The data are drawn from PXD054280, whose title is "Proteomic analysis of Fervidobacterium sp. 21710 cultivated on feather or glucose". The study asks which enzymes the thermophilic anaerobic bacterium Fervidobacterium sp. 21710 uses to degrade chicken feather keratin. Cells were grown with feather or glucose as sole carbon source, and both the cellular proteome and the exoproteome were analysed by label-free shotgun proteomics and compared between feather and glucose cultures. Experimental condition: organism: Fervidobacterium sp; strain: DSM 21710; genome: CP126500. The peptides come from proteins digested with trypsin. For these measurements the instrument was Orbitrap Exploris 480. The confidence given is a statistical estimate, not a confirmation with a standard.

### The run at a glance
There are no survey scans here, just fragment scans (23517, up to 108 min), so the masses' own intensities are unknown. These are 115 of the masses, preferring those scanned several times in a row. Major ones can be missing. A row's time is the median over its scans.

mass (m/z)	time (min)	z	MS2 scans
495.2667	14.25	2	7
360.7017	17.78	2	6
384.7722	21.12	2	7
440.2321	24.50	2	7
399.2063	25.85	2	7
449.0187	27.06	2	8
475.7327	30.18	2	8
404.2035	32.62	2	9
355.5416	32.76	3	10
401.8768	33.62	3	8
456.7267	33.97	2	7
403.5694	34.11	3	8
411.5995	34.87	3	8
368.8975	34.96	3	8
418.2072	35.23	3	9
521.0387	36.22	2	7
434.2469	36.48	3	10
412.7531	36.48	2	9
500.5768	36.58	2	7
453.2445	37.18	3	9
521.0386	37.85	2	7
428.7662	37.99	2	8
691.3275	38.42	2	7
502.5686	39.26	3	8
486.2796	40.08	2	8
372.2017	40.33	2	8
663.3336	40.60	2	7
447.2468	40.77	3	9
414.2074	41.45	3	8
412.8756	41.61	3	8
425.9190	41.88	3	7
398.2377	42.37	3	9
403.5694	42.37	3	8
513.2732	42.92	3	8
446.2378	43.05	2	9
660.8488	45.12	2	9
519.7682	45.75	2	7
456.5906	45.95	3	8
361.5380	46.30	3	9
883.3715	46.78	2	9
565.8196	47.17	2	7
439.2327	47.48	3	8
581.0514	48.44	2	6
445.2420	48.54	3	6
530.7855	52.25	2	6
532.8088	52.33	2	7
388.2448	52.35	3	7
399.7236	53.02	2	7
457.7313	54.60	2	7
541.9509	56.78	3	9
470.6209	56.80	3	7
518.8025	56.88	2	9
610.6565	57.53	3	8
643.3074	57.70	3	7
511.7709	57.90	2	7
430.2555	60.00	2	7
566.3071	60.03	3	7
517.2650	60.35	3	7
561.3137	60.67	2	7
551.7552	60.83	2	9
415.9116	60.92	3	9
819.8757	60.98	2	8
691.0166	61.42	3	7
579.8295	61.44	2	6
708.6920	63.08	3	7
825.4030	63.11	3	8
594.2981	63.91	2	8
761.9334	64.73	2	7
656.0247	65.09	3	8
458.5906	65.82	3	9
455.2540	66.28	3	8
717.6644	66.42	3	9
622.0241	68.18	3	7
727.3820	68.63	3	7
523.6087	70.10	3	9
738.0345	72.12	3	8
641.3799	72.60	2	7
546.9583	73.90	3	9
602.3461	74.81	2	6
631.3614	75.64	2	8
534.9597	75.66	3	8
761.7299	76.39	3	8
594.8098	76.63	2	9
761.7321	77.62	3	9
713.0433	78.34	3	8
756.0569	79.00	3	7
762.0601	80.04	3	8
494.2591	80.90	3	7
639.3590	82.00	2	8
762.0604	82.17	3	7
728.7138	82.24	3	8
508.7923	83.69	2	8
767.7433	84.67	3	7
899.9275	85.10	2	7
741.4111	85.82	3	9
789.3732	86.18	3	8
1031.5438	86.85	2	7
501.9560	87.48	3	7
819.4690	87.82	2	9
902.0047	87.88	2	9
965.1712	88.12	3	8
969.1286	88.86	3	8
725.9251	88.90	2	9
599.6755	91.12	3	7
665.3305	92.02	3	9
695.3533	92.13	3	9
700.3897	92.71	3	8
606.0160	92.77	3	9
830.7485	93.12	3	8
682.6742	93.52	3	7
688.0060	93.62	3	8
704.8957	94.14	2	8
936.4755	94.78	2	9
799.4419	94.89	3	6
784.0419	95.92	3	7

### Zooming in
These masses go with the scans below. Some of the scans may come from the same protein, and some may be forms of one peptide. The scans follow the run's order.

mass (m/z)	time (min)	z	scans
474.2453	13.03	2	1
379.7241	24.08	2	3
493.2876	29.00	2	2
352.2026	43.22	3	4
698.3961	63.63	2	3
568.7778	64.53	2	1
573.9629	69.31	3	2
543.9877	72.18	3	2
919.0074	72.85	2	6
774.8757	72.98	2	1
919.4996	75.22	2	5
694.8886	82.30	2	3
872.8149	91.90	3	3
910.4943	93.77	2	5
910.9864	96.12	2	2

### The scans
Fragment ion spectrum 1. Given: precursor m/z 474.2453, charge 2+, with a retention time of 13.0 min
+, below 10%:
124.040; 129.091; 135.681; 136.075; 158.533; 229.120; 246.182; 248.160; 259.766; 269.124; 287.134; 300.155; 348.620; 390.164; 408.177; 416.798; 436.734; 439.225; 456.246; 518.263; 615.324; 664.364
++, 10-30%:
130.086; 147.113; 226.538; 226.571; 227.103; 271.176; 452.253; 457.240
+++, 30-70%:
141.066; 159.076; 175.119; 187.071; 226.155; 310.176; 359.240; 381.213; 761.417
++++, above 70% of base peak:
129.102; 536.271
Plausible peptides:
#1 GEPKPEYK	very strong
What each peak is:
mz,ion
536.271,y4
129.102,y1-18
159.076,a2
381.213,y6^2
761.417,y6
310.176,y2
226.155,int(PK)
187.071,b2
147.113,y1
130.086,y1-17
227.103,int(EP)
452.253,int(EPKP)
390.164,int(PEY)
664.364,y5
136.075,immonium Y
518.263,y4-18

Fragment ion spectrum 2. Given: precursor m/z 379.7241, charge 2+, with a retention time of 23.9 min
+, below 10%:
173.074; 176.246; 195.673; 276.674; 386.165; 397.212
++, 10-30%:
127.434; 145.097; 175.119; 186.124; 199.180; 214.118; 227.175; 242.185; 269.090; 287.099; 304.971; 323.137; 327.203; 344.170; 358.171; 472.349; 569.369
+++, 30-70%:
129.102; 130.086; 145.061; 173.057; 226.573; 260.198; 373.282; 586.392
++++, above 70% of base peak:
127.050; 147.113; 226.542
Plausible peptides:
#1 GDNVIIK	very strong
What each peak is:
mz,ion
147.113,y1
130.086,y1-17
260.198,y2
129.102,y1-18
173.057,b2
373.282,y3
145.061,a2
586.392,y5
472.349,y4
214.118,int(NV)
287.099,b3
199.180,int(II-28)
242.185,y2-18
327.203,int(NVI)
569.369,y5-17
358.171,a4
186.124,int(NV-28)
269.090,b3-18
227.175,int(II)
386.165,b4

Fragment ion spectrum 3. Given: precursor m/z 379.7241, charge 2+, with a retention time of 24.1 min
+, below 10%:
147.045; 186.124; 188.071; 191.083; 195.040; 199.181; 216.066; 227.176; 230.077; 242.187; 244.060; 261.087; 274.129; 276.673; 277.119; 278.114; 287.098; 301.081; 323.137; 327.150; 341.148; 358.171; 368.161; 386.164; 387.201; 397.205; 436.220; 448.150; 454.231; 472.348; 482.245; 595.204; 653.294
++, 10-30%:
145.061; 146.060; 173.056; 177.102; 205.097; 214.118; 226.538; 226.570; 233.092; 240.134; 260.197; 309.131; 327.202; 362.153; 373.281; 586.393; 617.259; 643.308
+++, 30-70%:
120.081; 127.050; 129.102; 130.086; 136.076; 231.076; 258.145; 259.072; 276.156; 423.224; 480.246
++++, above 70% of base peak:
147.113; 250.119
Same precursor as scan 2 and at about the same time. Shared peaks include that scan's b2, b3, b4, y1, y2, y3, y4 and y5.
Plausible peptides:
#1 GDNVIIK	strong
What each peak is:
mz,ion
147.113,y1
129.102,y1-18
130.086,y1-17
260.197,y2
173.056,b2
145.061,a2
586.393,y5
373.281,y3
327.202,int(NVI)
472.348,y4
358.171,a4
287.098,b3
386.164,b4
242.187,y2-18

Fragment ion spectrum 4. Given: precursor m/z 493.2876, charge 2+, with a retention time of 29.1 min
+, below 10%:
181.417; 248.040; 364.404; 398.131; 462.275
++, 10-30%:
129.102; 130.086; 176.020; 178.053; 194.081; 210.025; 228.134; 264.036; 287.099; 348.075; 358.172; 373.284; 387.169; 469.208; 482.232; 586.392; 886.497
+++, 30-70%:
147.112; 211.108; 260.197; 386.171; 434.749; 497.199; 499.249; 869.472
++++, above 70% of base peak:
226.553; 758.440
Compared with scan 2, this peptide measures about 227.13 Da heavier. The peaks in common include scan 2's y1, y2, y3 and y5.
Plausible peptides:
#1 VQGDNVIIK	very strong
What each peak is:
mz,ion
758.440,y7
147.112,y1
497.199,b5-17
211.108,b2-17
260.197,y2
434.749,y8-18^2
869.472,y8-17
228.134,b2
129.102,y1-18
287.099,int(GDN)
130.086,y1-17
373.284,y3
586.392,y5
886.497,y8

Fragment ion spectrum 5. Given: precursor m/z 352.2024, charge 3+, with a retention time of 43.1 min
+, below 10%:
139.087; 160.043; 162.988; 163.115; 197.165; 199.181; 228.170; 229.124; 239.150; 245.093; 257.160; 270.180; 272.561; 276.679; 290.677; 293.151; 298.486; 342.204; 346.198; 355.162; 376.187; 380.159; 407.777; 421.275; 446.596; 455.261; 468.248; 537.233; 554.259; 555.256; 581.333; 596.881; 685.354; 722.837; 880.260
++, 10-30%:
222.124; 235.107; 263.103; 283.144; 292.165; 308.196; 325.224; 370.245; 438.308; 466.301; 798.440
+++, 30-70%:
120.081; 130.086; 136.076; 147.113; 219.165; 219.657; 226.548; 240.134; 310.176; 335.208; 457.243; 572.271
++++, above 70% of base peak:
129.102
Plausible peptides:
#1 QKLIDFYK	very strong
What each peak is:
mz,ion
129.102,y1-18
147.113,y1
310.176,y2
136.076,immonium Y
120.081,b2-18^2
240.134,b2-17
572.271,y4
130.086,y1-17
457.243,y3
370.245,b3
235.107,int(DF-28)
263.103,int(DF)
466.301,b4-17
292.165,y2-18
798.440,y6
554.259,y4-18
239.150,b2-18
342.204,int(LID)
685.354,y5
346.198,precursor-18^3
229.124,y3^2
581.333,b5-17
376.187,int(IDF)
257.160,b2
293.151,y2-17
455.261,y7-17^2
290.677,b5-18^2

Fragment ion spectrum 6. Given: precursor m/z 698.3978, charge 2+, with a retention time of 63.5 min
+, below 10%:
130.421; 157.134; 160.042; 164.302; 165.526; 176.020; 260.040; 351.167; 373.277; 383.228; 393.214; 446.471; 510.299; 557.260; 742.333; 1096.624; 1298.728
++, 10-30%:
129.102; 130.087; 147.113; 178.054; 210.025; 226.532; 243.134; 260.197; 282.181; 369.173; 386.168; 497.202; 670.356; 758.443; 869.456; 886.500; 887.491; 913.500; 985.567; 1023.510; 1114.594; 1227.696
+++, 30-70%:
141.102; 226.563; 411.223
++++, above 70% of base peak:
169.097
Compared with scan 4, the neutral mass is about 410.22 Da heavier. Shared peaks include that scan's y1, y2, y3, y7 and y8.
Plausible peptides:
#1 PAIEVQGDNVIIK	very strong
What each peak is:
mz,ion
169.097,b2
141.102,a2
411.223,b4
758.443,y7
985.567,y9
282.181,b3
886.500,y8
260.197,y2
147.113,y1
1227.696,y11
1023.510,b10
129.102,y1-18
130.087,y1-17
386.168,int(GDNV)
243.134,int(IE)
1298.728,y12
383.228,a4
510.299,b5
373.277,y3
393.214,b4-18

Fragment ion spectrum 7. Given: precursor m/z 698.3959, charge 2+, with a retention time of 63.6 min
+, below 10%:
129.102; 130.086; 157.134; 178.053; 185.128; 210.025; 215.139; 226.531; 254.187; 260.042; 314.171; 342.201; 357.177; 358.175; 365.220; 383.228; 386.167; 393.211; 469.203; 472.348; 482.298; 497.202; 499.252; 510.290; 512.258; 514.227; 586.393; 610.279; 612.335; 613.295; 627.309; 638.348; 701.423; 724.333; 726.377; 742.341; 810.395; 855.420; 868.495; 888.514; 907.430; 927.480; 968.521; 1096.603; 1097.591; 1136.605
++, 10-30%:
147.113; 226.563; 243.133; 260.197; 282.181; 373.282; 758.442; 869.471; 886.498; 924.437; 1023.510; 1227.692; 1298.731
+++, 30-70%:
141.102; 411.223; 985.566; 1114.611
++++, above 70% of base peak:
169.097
The same precursor as scan 6 and at about the same time. The peaks in common include that scan's y1, y2, y3, y7, y8, y9, y11 and y12.
Plausible peptides:
#1 PAIEVQGDNVIIK	very strong
What each peak is:
mz,ion
169.097,b2
141.102,a2
411.223,b4
985.566,y9
1114.611,y10
282.181,b3
758.442,y7
886.498,y8
1227.692,y11
869.471,y8-17
147.113,y1
260.197,y2
1023.510,b10
243.133,int(IE)
1298.731,y12
373.282,y3
924.437,b9
129.102,y1-18
510.290,b5
586.393,y5
130.086,y1-17
383.228,a4
638.348,b6
157.134,int(AI-28)
185.128,int(AI)
386.167,int(GDNV)
482.298,a5
810.395,b8
868.495,y8-18
1096.603,y10-18
1097.591,y10-17
342.201,int(IEV)
215.139,int(IE-28)
314.171,int(AIE)
701.423,y6
472.348,y4
254.187,a3
357.177,int(EVQ)
393.211,b4-18

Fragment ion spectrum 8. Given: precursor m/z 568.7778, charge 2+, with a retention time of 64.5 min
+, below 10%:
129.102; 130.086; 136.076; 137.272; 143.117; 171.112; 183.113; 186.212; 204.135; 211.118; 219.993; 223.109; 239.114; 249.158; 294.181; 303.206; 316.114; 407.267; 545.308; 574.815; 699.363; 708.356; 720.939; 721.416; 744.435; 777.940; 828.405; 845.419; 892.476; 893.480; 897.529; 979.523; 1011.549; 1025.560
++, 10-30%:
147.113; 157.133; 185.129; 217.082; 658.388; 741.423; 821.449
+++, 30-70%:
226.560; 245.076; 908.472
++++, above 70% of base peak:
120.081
Plausible peptides:
#1 DEALEEFVGK	very strong
What each peak is:
mz,ion
120.081,immonium F
245.076,b2
157.133,int(AL-28)
185.129,int(AL)
217.082,a2
821.449,y7
147.113,y1
129.102,y1-18
316.114,b3
130.086,y1-17
893.480,y8 M+1
892.476,y8
303.206,y3
708.356,y6
204.135,y2

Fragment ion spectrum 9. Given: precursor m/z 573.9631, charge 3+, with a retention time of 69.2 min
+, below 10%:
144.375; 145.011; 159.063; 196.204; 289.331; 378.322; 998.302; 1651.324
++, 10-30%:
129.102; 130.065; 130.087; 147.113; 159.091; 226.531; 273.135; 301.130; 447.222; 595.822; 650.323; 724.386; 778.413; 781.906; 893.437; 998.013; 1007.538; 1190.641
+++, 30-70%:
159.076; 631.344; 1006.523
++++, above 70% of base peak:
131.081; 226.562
Plausible peptides:
#1 SANWAAILDKETC[+57.0215]IK	very strong
What each peak is:
mz,ion
131.081,a2
159.076,b2
1006.523,y8
631.344,y11^2
893.437,y7
159.091,immonium W
129.102,y1-18
724.386,y12^2
1190.641,y10
147.113,y1
273.135,int(NW-28)
301.130,int(NW)
650.323,y5
130.087,y1-17
595.822,y10^2
778.413,y6
447.222,y7^2

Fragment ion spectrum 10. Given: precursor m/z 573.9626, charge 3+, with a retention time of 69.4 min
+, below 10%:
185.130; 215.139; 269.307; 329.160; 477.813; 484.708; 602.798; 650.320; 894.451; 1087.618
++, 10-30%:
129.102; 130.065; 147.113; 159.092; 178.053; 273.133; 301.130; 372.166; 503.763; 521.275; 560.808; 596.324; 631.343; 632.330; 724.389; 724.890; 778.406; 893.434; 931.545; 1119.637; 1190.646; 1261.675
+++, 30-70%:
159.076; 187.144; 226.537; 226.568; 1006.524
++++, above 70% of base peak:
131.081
Same precursor as scan 9 and at about the same time. The peaks in common include that scan's y1, y5, y6, y7, y8, y10, y11^2 and y12^2.
Plausible peptides:
#1 SANWAAILDKETC[+57.0215]IK	very strong
What each peak is:
mz,ion
131.081,a2
159.076,b2
1006.524,y8
631.343,y11^2
273.133,int(NW-28)
893.434,y7
129.102,y1-18
1190.646,y10
159.092,immonium W
372.166,int(ANW)
521.275,y4
778.406,y6
147.113,y1
724.890,y12^2 M+1
301.130,int(NW)
1261.675,y11
724.389,y12^2
503.763,y8^2
329.160,int(WAA)
650.320,y5
185.130,int(AI)

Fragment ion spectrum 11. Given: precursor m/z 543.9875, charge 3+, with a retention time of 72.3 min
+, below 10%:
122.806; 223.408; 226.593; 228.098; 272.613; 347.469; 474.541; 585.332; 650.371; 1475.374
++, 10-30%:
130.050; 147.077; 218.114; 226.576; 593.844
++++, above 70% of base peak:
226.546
Plausible peptides:
#1 LKRPYGPFLNIIAQ	strong
What each peak is:
mz,ion
147.077,y1
593.844,b10^2
130.050,y1-17
218.114,y2
585.332,b10-17^2
650.371,b11^2

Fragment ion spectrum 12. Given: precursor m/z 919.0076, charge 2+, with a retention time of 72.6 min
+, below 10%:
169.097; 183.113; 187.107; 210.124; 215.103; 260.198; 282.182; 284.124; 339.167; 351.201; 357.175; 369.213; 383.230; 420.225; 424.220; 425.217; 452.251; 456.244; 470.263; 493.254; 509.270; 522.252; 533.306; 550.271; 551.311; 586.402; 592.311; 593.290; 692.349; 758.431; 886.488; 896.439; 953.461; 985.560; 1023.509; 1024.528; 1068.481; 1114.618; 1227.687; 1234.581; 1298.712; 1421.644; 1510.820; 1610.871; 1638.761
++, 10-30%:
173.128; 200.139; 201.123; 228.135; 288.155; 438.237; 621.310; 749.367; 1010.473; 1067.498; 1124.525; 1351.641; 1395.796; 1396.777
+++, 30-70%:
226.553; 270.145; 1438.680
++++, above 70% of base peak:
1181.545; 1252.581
Against scan 6, this peptide measures about 441.22 Da heavier. The peaks in common include that scan's y2, y7, y8, y9, y11 and y12.
Plausible peptides:
#1 QVVDPAIEVQGDNVIIK	very strong
What each peak is:
mz,ion
200.139,a2
228.135,b2
1395.796,y13
1114.618,y10
424.220,b4-18
1227.687,y11
985.560,y9
522.252,b5-17
210.124,b2-18
1510.820,y14
758.431,y7
260.198,y2
1234.581,b12-17
593.290,b6-17
886.488,y8
592.311,b6-18
586.402,y5
1298.712,y12
Probably co-isolated: SISISVAGGGGGFGAAGGFGGR/2 at m/z 919.96, with b2 201.123, b3 288.155, y5 493.254, y6 550.271, y7 621.310, y8 692.349, y9 749.367, y10 896.439, y11 953.461, y13 1067.498, y14 1124.525, y15 1181.545, y16 1252.581, y18 1438.680

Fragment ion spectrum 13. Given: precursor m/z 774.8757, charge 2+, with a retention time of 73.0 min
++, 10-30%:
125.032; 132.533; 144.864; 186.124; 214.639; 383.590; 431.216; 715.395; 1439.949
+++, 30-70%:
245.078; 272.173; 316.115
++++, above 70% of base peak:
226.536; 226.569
Relative to scan 8, the neutral mass is about 412.20 Da heavier. Recurring here: scan 8's b2 and b3. Moved by the same mass: scan 8's y3 to 715.395 (y7 here).
Plausible peptides:
#1 DEALEEFVGKPVSE	strong
What each peak is:
mz,ion
316.115,b3
245.078,b2
431.216,y4
715.395,y7

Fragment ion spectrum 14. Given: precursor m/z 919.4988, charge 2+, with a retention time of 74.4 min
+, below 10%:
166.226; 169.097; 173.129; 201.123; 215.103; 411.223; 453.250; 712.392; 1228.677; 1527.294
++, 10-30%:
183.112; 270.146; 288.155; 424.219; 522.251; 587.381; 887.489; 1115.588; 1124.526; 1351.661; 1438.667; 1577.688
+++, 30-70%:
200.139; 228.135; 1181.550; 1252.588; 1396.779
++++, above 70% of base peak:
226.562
Plausible peptides:
#1 QVVDPAIEVEGDNVIIK	strong
What each peak is:
mz,ion
1252.588,b12
200.139,a2
1396.779,y13
228.135,b2
424.219,b4-18
1115.588,y10
887.489,y8
522.251,b5-17
1228.677,y11
411.223,int(VVDP)
215.103,int(VD)
169.097,int(PA)

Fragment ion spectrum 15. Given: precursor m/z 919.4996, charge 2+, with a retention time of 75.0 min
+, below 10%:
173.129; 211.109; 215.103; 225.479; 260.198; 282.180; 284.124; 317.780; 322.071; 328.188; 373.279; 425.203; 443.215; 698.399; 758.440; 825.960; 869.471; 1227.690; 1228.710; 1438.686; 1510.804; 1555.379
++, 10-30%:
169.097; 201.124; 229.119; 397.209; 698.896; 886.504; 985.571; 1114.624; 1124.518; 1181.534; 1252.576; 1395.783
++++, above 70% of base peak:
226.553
Compared with scan 12, the neutral mass is about 0.98 Da heavier. Shared peaks include scan 12's y2, y7, y8, y9, y10, y11, y13 and y14. Shifted by that mass: that scan's b2 to 229.119.
Plausible peptides:
#1 Q[+0.9840]VVDPAIEVQGDNVIIK	very strong
What each peak is:
mz,ion
1114.624,y10
201.124,a2
169.097,int(PA)
229.119,b2
985.571,y9
1395.783,y13
886.504,y8
397.209,int(DPAI)
215.103,int(VD)
282.180,int(PAI)
1227.690,y11
284.124,int(DPA)
758.440,y7
260.198,y2
328.188,b3
698.399,y13^2
869.471,y8-17
211.109,b2-18
1510.804,y14
425.203,b4-18
443.215,b4
373.279,y3

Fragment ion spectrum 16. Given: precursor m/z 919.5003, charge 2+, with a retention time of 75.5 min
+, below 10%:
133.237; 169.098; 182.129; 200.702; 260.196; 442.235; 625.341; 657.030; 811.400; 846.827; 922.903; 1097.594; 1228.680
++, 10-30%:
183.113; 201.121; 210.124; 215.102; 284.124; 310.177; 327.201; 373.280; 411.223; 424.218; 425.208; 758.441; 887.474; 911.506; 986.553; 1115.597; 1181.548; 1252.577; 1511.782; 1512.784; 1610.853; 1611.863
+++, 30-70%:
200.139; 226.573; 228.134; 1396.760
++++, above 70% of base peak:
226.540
The same precursor as scan 14. The peaks in common include scan 14's b2, y8, y10, y11 and y13.
Plausible peptides:
#1 QVVDPAIEVEGDNVIIK	very strong
What each peak is:
mz,ion
200.139,a2
1396.760,y13
228.134,b2
1115.597,y10
424.218,b4-18
887.474,y8
758.441,y7
425.208,b4-17
986.553,y9
284.124,int(DPA)
1611.863,y15 M+1
327.201,b3
210.124,b2-18
310.177,b3-17
1610.853,y15
411.223,int(VVDP)
373.280,y3
1511.782,y14
215.102,int(VD)
260.196,y2
1228.680,y11
442.235,b4
169.098,int(PA)
1097.594,y10-18

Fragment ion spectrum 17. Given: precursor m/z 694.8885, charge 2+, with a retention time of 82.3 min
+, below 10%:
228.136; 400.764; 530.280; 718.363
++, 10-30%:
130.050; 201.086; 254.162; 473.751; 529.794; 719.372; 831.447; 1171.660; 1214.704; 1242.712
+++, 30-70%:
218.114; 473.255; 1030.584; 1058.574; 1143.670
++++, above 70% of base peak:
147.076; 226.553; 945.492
Relative to scan 11, the neutral mass is about 241.18 Da lighter. Shared peaks include scan 11's y1 and y2. Shifted by that mass, divided by the ion's charge: scan 11's b10^2 to 473.255 (b8^2 here), b11^2 to 529.794 (b9^2 here).
Plausible peptides:
#1 RPYGPFLNIIAQ	very strong
What each peak is:
mz,ion
945.492,b8
147.076,y1
1058.574,b9
218.114,y2
1143.670,a10
473.255,b8^2
1030.584,a9
1171.660,b10
831.447,b7
130.050,y1-17
1214.704,a11
1242.712,b11
529.794,b9^2
201.086,y2-17
254.162,b2
718.363,b6
228.136,int(LN)

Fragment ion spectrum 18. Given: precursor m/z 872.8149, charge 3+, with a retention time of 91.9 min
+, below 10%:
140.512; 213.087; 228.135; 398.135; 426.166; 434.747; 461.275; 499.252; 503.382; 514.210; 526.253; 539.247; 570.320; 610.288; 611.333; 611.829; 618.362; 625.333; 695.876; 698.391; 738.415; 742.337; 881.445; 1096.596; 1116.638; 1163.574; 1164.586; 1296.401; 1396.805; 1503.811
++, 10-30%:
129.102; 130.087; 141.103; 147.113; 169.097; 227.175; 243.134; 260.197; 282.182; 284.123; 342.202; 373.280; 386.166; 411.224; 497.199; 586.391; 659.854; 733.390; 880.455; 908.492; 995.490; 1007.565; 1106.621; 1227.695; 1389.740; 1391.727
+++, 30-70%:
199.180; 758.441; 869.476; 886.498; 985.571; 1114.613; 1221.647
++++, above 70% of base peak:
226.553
Relative to scan 12, this peptide measures about 779.42 Da heavier. Shared peaks include that scan's y2, y5, y7, y8, y9, y10 and y11. Moved by the same mass: scan 12's b2 to 1007.565 (b8 here).
Plausible peptides:
#1 LIDFYKQVVDPAIEVQGDNVIIK	very strong
What each peak is:
mz,ion
758.441,y7
886.498,y8
199.180,a2
1221.647,b10
1114.613,y10
985.571,y9
869.476,y8-17
1389.740,b12
169.097,int(PA)
227.175,b2
342.202,b3
147.113,y1
1007.565,b8
659.854,b11^2
1106.621,b9
908.492,b7
1227.695,y11
373.280,y3
260.197,y2
284.123,int(DPA)
586.391,y5
411.224,int(VVDP)
243.134,int(IE)
282.182,int(PAI)
386.166,int(GDNV)
130.087,y1-17
141.103,int(PA-28)
129.102,y1-18
213.087,int(DP)
434.747,y8-18^2
539.247,int(IDFY)
611.829,b10^2 M+1
228.135,int(QV)
698.391,y13^2
1096.596,y10-18
611.333,b10^2
426.166,int(DFY)

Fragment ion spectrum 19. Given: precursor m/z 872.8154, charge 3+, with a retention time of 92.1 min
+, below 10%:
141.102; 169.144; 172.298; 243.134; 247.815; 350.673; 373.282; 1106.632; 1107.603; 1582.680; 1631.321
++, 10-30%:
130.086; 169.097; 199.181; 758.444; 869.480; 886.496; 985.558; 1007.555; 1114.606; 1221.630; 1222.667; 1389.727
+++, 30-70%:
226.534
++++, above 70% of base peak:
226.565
The same precursor as scan 18 and at about the same time. The peaks in common include scan 18's b9, b10, b12, y3, y7, y8, y9 and y10.
Plausible peptides:
#1 LIDFYKQVVDPAIEVQGDNVIIK	strong
What each peak is:
mz,ion
758.444,y7
199.181,a2
985.558,y9
886.496,y8
1221.630,b10
869.480,y8-17
1114.606,y10
1007.555,b8
1389.727,b12
169.097,int(PA)
130.086,y1-17
141.102,int(PA-28)
1106.632,b9
373.282,y3
243.134,int(IE)

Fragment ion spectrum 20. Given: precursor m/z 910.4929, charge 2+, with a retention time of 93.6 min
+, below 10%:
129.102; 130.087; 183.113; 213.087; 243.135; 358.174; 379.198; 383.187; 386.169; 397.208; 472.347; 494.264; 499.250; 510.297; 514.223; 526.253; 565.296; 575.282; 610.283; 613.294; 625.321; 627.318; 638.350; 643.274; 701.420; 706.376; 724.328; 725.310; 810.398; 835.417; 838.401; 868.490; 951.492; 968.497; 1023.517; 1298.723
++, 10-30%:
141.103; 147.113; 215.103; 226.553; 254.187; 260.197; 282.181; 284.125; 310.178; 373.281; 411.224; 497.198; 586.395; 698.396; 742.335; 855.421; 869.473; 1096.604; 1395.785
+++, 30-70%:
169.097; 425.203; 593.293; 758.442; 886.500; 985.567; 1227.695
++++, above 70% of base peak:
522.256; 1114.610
Relative to scan 12, this peptide measures about 17.03 Da lighter. The peaks in common include scan 12's y5, y7, y8, y9, y10, y11, y12 and y13.
Plausible peptides:
#1 [-17.0265]-QVVDPAIEVQGDNVIIK	very strong
What each peak is:
mz,ion
1114.610,y10
522.256,b5
593.293,b6
425.203,b4
169.097,int(PA)
985.567,y9
758.442,y7
1227.695,y11
886.500,y8
284.125,int(DPA)
411.224,int(VVDP)
215.103,int(VD)
282.181,a3
147.113,y1
373.281,y3
260.197,y2
869.473,y8-17
1395.785,y13
698.396,y13^2
141.103,int(PA-28)
586.395,y5
310.178,b3
1096.604,y10-18
706.376,b7
565.296,a6
130.087,y1-17
1298.723,y12
397.208,a4
386.169,int(GDNV)
213.087,int(DP)
129.102,y1-18
835.417,b8
494.264,a5
243.135,int(IE)
868.490,y8-18
472.347,y4
575.282,b6-18
701.420,y6
638.350,int(PAIEVQ)
183.113,a2

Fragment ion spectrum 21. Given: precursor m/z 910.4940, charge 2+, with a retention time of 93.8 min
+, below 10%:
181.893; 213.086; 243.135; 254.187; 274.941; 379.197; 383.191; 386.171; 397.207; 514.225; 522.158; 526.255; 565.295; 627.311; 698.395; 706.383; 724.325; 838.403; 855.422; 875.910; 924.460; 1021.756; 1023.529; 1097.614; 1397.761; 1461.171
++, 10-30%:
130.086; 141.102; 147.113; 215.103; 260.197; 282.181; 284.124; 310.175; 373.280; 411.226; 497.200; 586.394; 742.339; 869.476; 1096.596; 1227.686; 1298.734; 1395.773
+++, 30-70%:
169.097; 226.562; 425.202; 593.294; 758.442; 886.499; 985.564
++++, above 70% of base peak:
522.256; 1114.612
Same precursor as scan 20 and at about the same time. The peaks in common include scan 20's y7, y8, y9, y10, y11, y12, y13 and y13^2.
Plausible peptides:
#1 [-17.0265]-QVVDPAIEVQGDNVIIK	very strong
What each peak is:
mz,ion
522.256,b5
1114.612,y10
425.202,b4
593.294,b6
985.564,y9
169.097,int(PA)
758.442,y7
886.499,y8
1227.686,y11
147.113,y1
284.124,int(DPA)
282.181,a3
373.280,y3
215.103,int(VD)
260.197,y2
411.226,int(VVDP)
141.102,int(PA-28)
1395.773,y13
1096.596,y10-18
130.086,y1-17
586.394,y5
310.175,b3
869.476,y8-17
1298.734,y12
397.207,a4
565.295,a6
213.086,int(DP)
698.395,y13^2
706.383,b7
383.191,int(VDPA)
243.135,int(IE)

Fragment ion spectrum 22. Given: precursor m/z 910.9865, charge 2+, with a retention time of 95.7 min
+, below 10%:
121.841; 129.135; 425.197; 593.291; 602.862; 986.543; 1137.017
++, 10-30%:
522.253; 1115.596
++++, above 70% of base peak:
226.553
Relative to scan 16, this peptide measures about 17.03 Da lighter. The peaks in common include that scan's y9 and y10. Moved by the same mass: that scan's b4 to 425.197.
Plausible peptides:
#1 [-17.0265]-QVVDPAIEVEGDNVIIK	strong
What each peak is:
mz,ion
1115.596,y10
522.253,b5
986.543,y9
425.197,b4
593.291,b6

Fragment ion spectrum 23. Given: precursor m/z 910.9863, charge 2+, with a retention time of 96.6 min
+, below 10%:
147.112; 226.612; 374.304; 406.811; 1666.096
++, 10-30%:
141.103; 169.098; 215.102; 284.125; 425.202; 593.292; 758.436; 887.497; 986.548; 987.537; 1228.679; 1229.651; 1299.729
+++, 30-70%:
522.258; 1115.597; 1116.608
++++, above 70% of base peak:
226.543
Same precursor as scan 22. Shared peaks include that scan's b4, b5, b6, y9 and y10.
Plausible peptides:
#1 [-17.0265]-QVVDPAIEVEGDNVIIK	very strong
What each peak is:
mz,ion
522.258,b5
1116.608,y10 M+1
1115.597,y10
425.202,b4
986.548,y9
593.292,b6
169.098,int(PA)
284.125,int(DPA)
141.103,int(PA-28)
887.497,y8
215.102,int(VD)
758.436,y7
1228.679,y11
1299.729,y12
147.112,y1

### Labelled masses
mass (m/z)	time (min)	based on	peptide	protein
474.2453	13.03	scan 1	GEPKPEYK	Peptide ABC transporter substrate-binding protein (A0A172T294)
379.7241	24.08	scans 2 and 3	GDNVIIK	Peptide ABC transporter substrate-binding protein (A0A172T294)
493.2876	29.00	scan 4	VQGDNVIIK	Peptide ABC transporter substrate-binding protein (A0A172T294)
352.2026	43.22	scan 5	QKLIDFYK	Peptide ABC transporter substrate-binding protein (A0A172T294)
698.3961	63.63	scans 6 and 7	PAIEVQGDNVIIK	Peptide ABC transporter substrate-binding protein (A0A172T294)
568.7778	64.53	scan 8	DEALEEFVGK	Peptide ABC transporter substrate-binding protein (A0A172T294)
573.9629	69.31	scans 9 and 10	SANWAAILDKETC[+57.0215]IK	Peptide ABC transporter substrate-binding protein (A0A172T294)
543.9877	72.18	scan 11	LKRPYGPFLNIIAQ	Peptide ABC transporter substrate-binding protein (A0A172T294)
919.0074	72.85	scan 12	QVVDPAIEVQGDNVIIK	Peptide ABC transporter substrate-binding protein (A0A172T294)
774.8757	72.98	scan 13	DEALEEFVGKPVSE	Peptide ABC transporter substrate-binding protein (A0A172T294)
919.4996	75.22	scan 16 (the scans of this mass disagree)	QVVDPAIEVEGDNVIIK	Peptide ABC transporter substrate-binding protein (A0A172T294) (or a close relative)
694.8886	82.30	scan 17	RPYGPFLNIIAQ	Peptide ABC transporter substrate-binding protein (A0A172T294)
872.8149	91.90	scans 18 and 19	LIDFYKQVVDPAIEVQGDNVIIK	Peptide ABC transporter substrate-binding protein (A0A172T294)
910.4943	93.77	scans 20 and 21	[-17.0265]-QVVDPAIEVQGDNVIIK	Peptide ABC transporter substrate-binding protein (A0A172T294)
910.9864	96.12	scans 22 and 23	[-17.0265]-QVVDPAIEVEGDNVIIK	Peptide ABC transporter substrate-binding protein (A0A172T294) (or a close relative)

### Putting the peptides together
- Scans 1, 2, 3, 4, 5, 6, 7, 8, 9, 10, 11, 12, 13, 14, 15, 16, 17, 18, 19, 20, 21, 22 and 23: 13 peptides of Peptide ABC transporter substrate-binding protein (JM64_03080, A0A172T294, Fervidobacterium pennivorans). These scans cover residues 143-156 and 162-223 of its 615 residues. 1 of the peptides could also come from a close relative.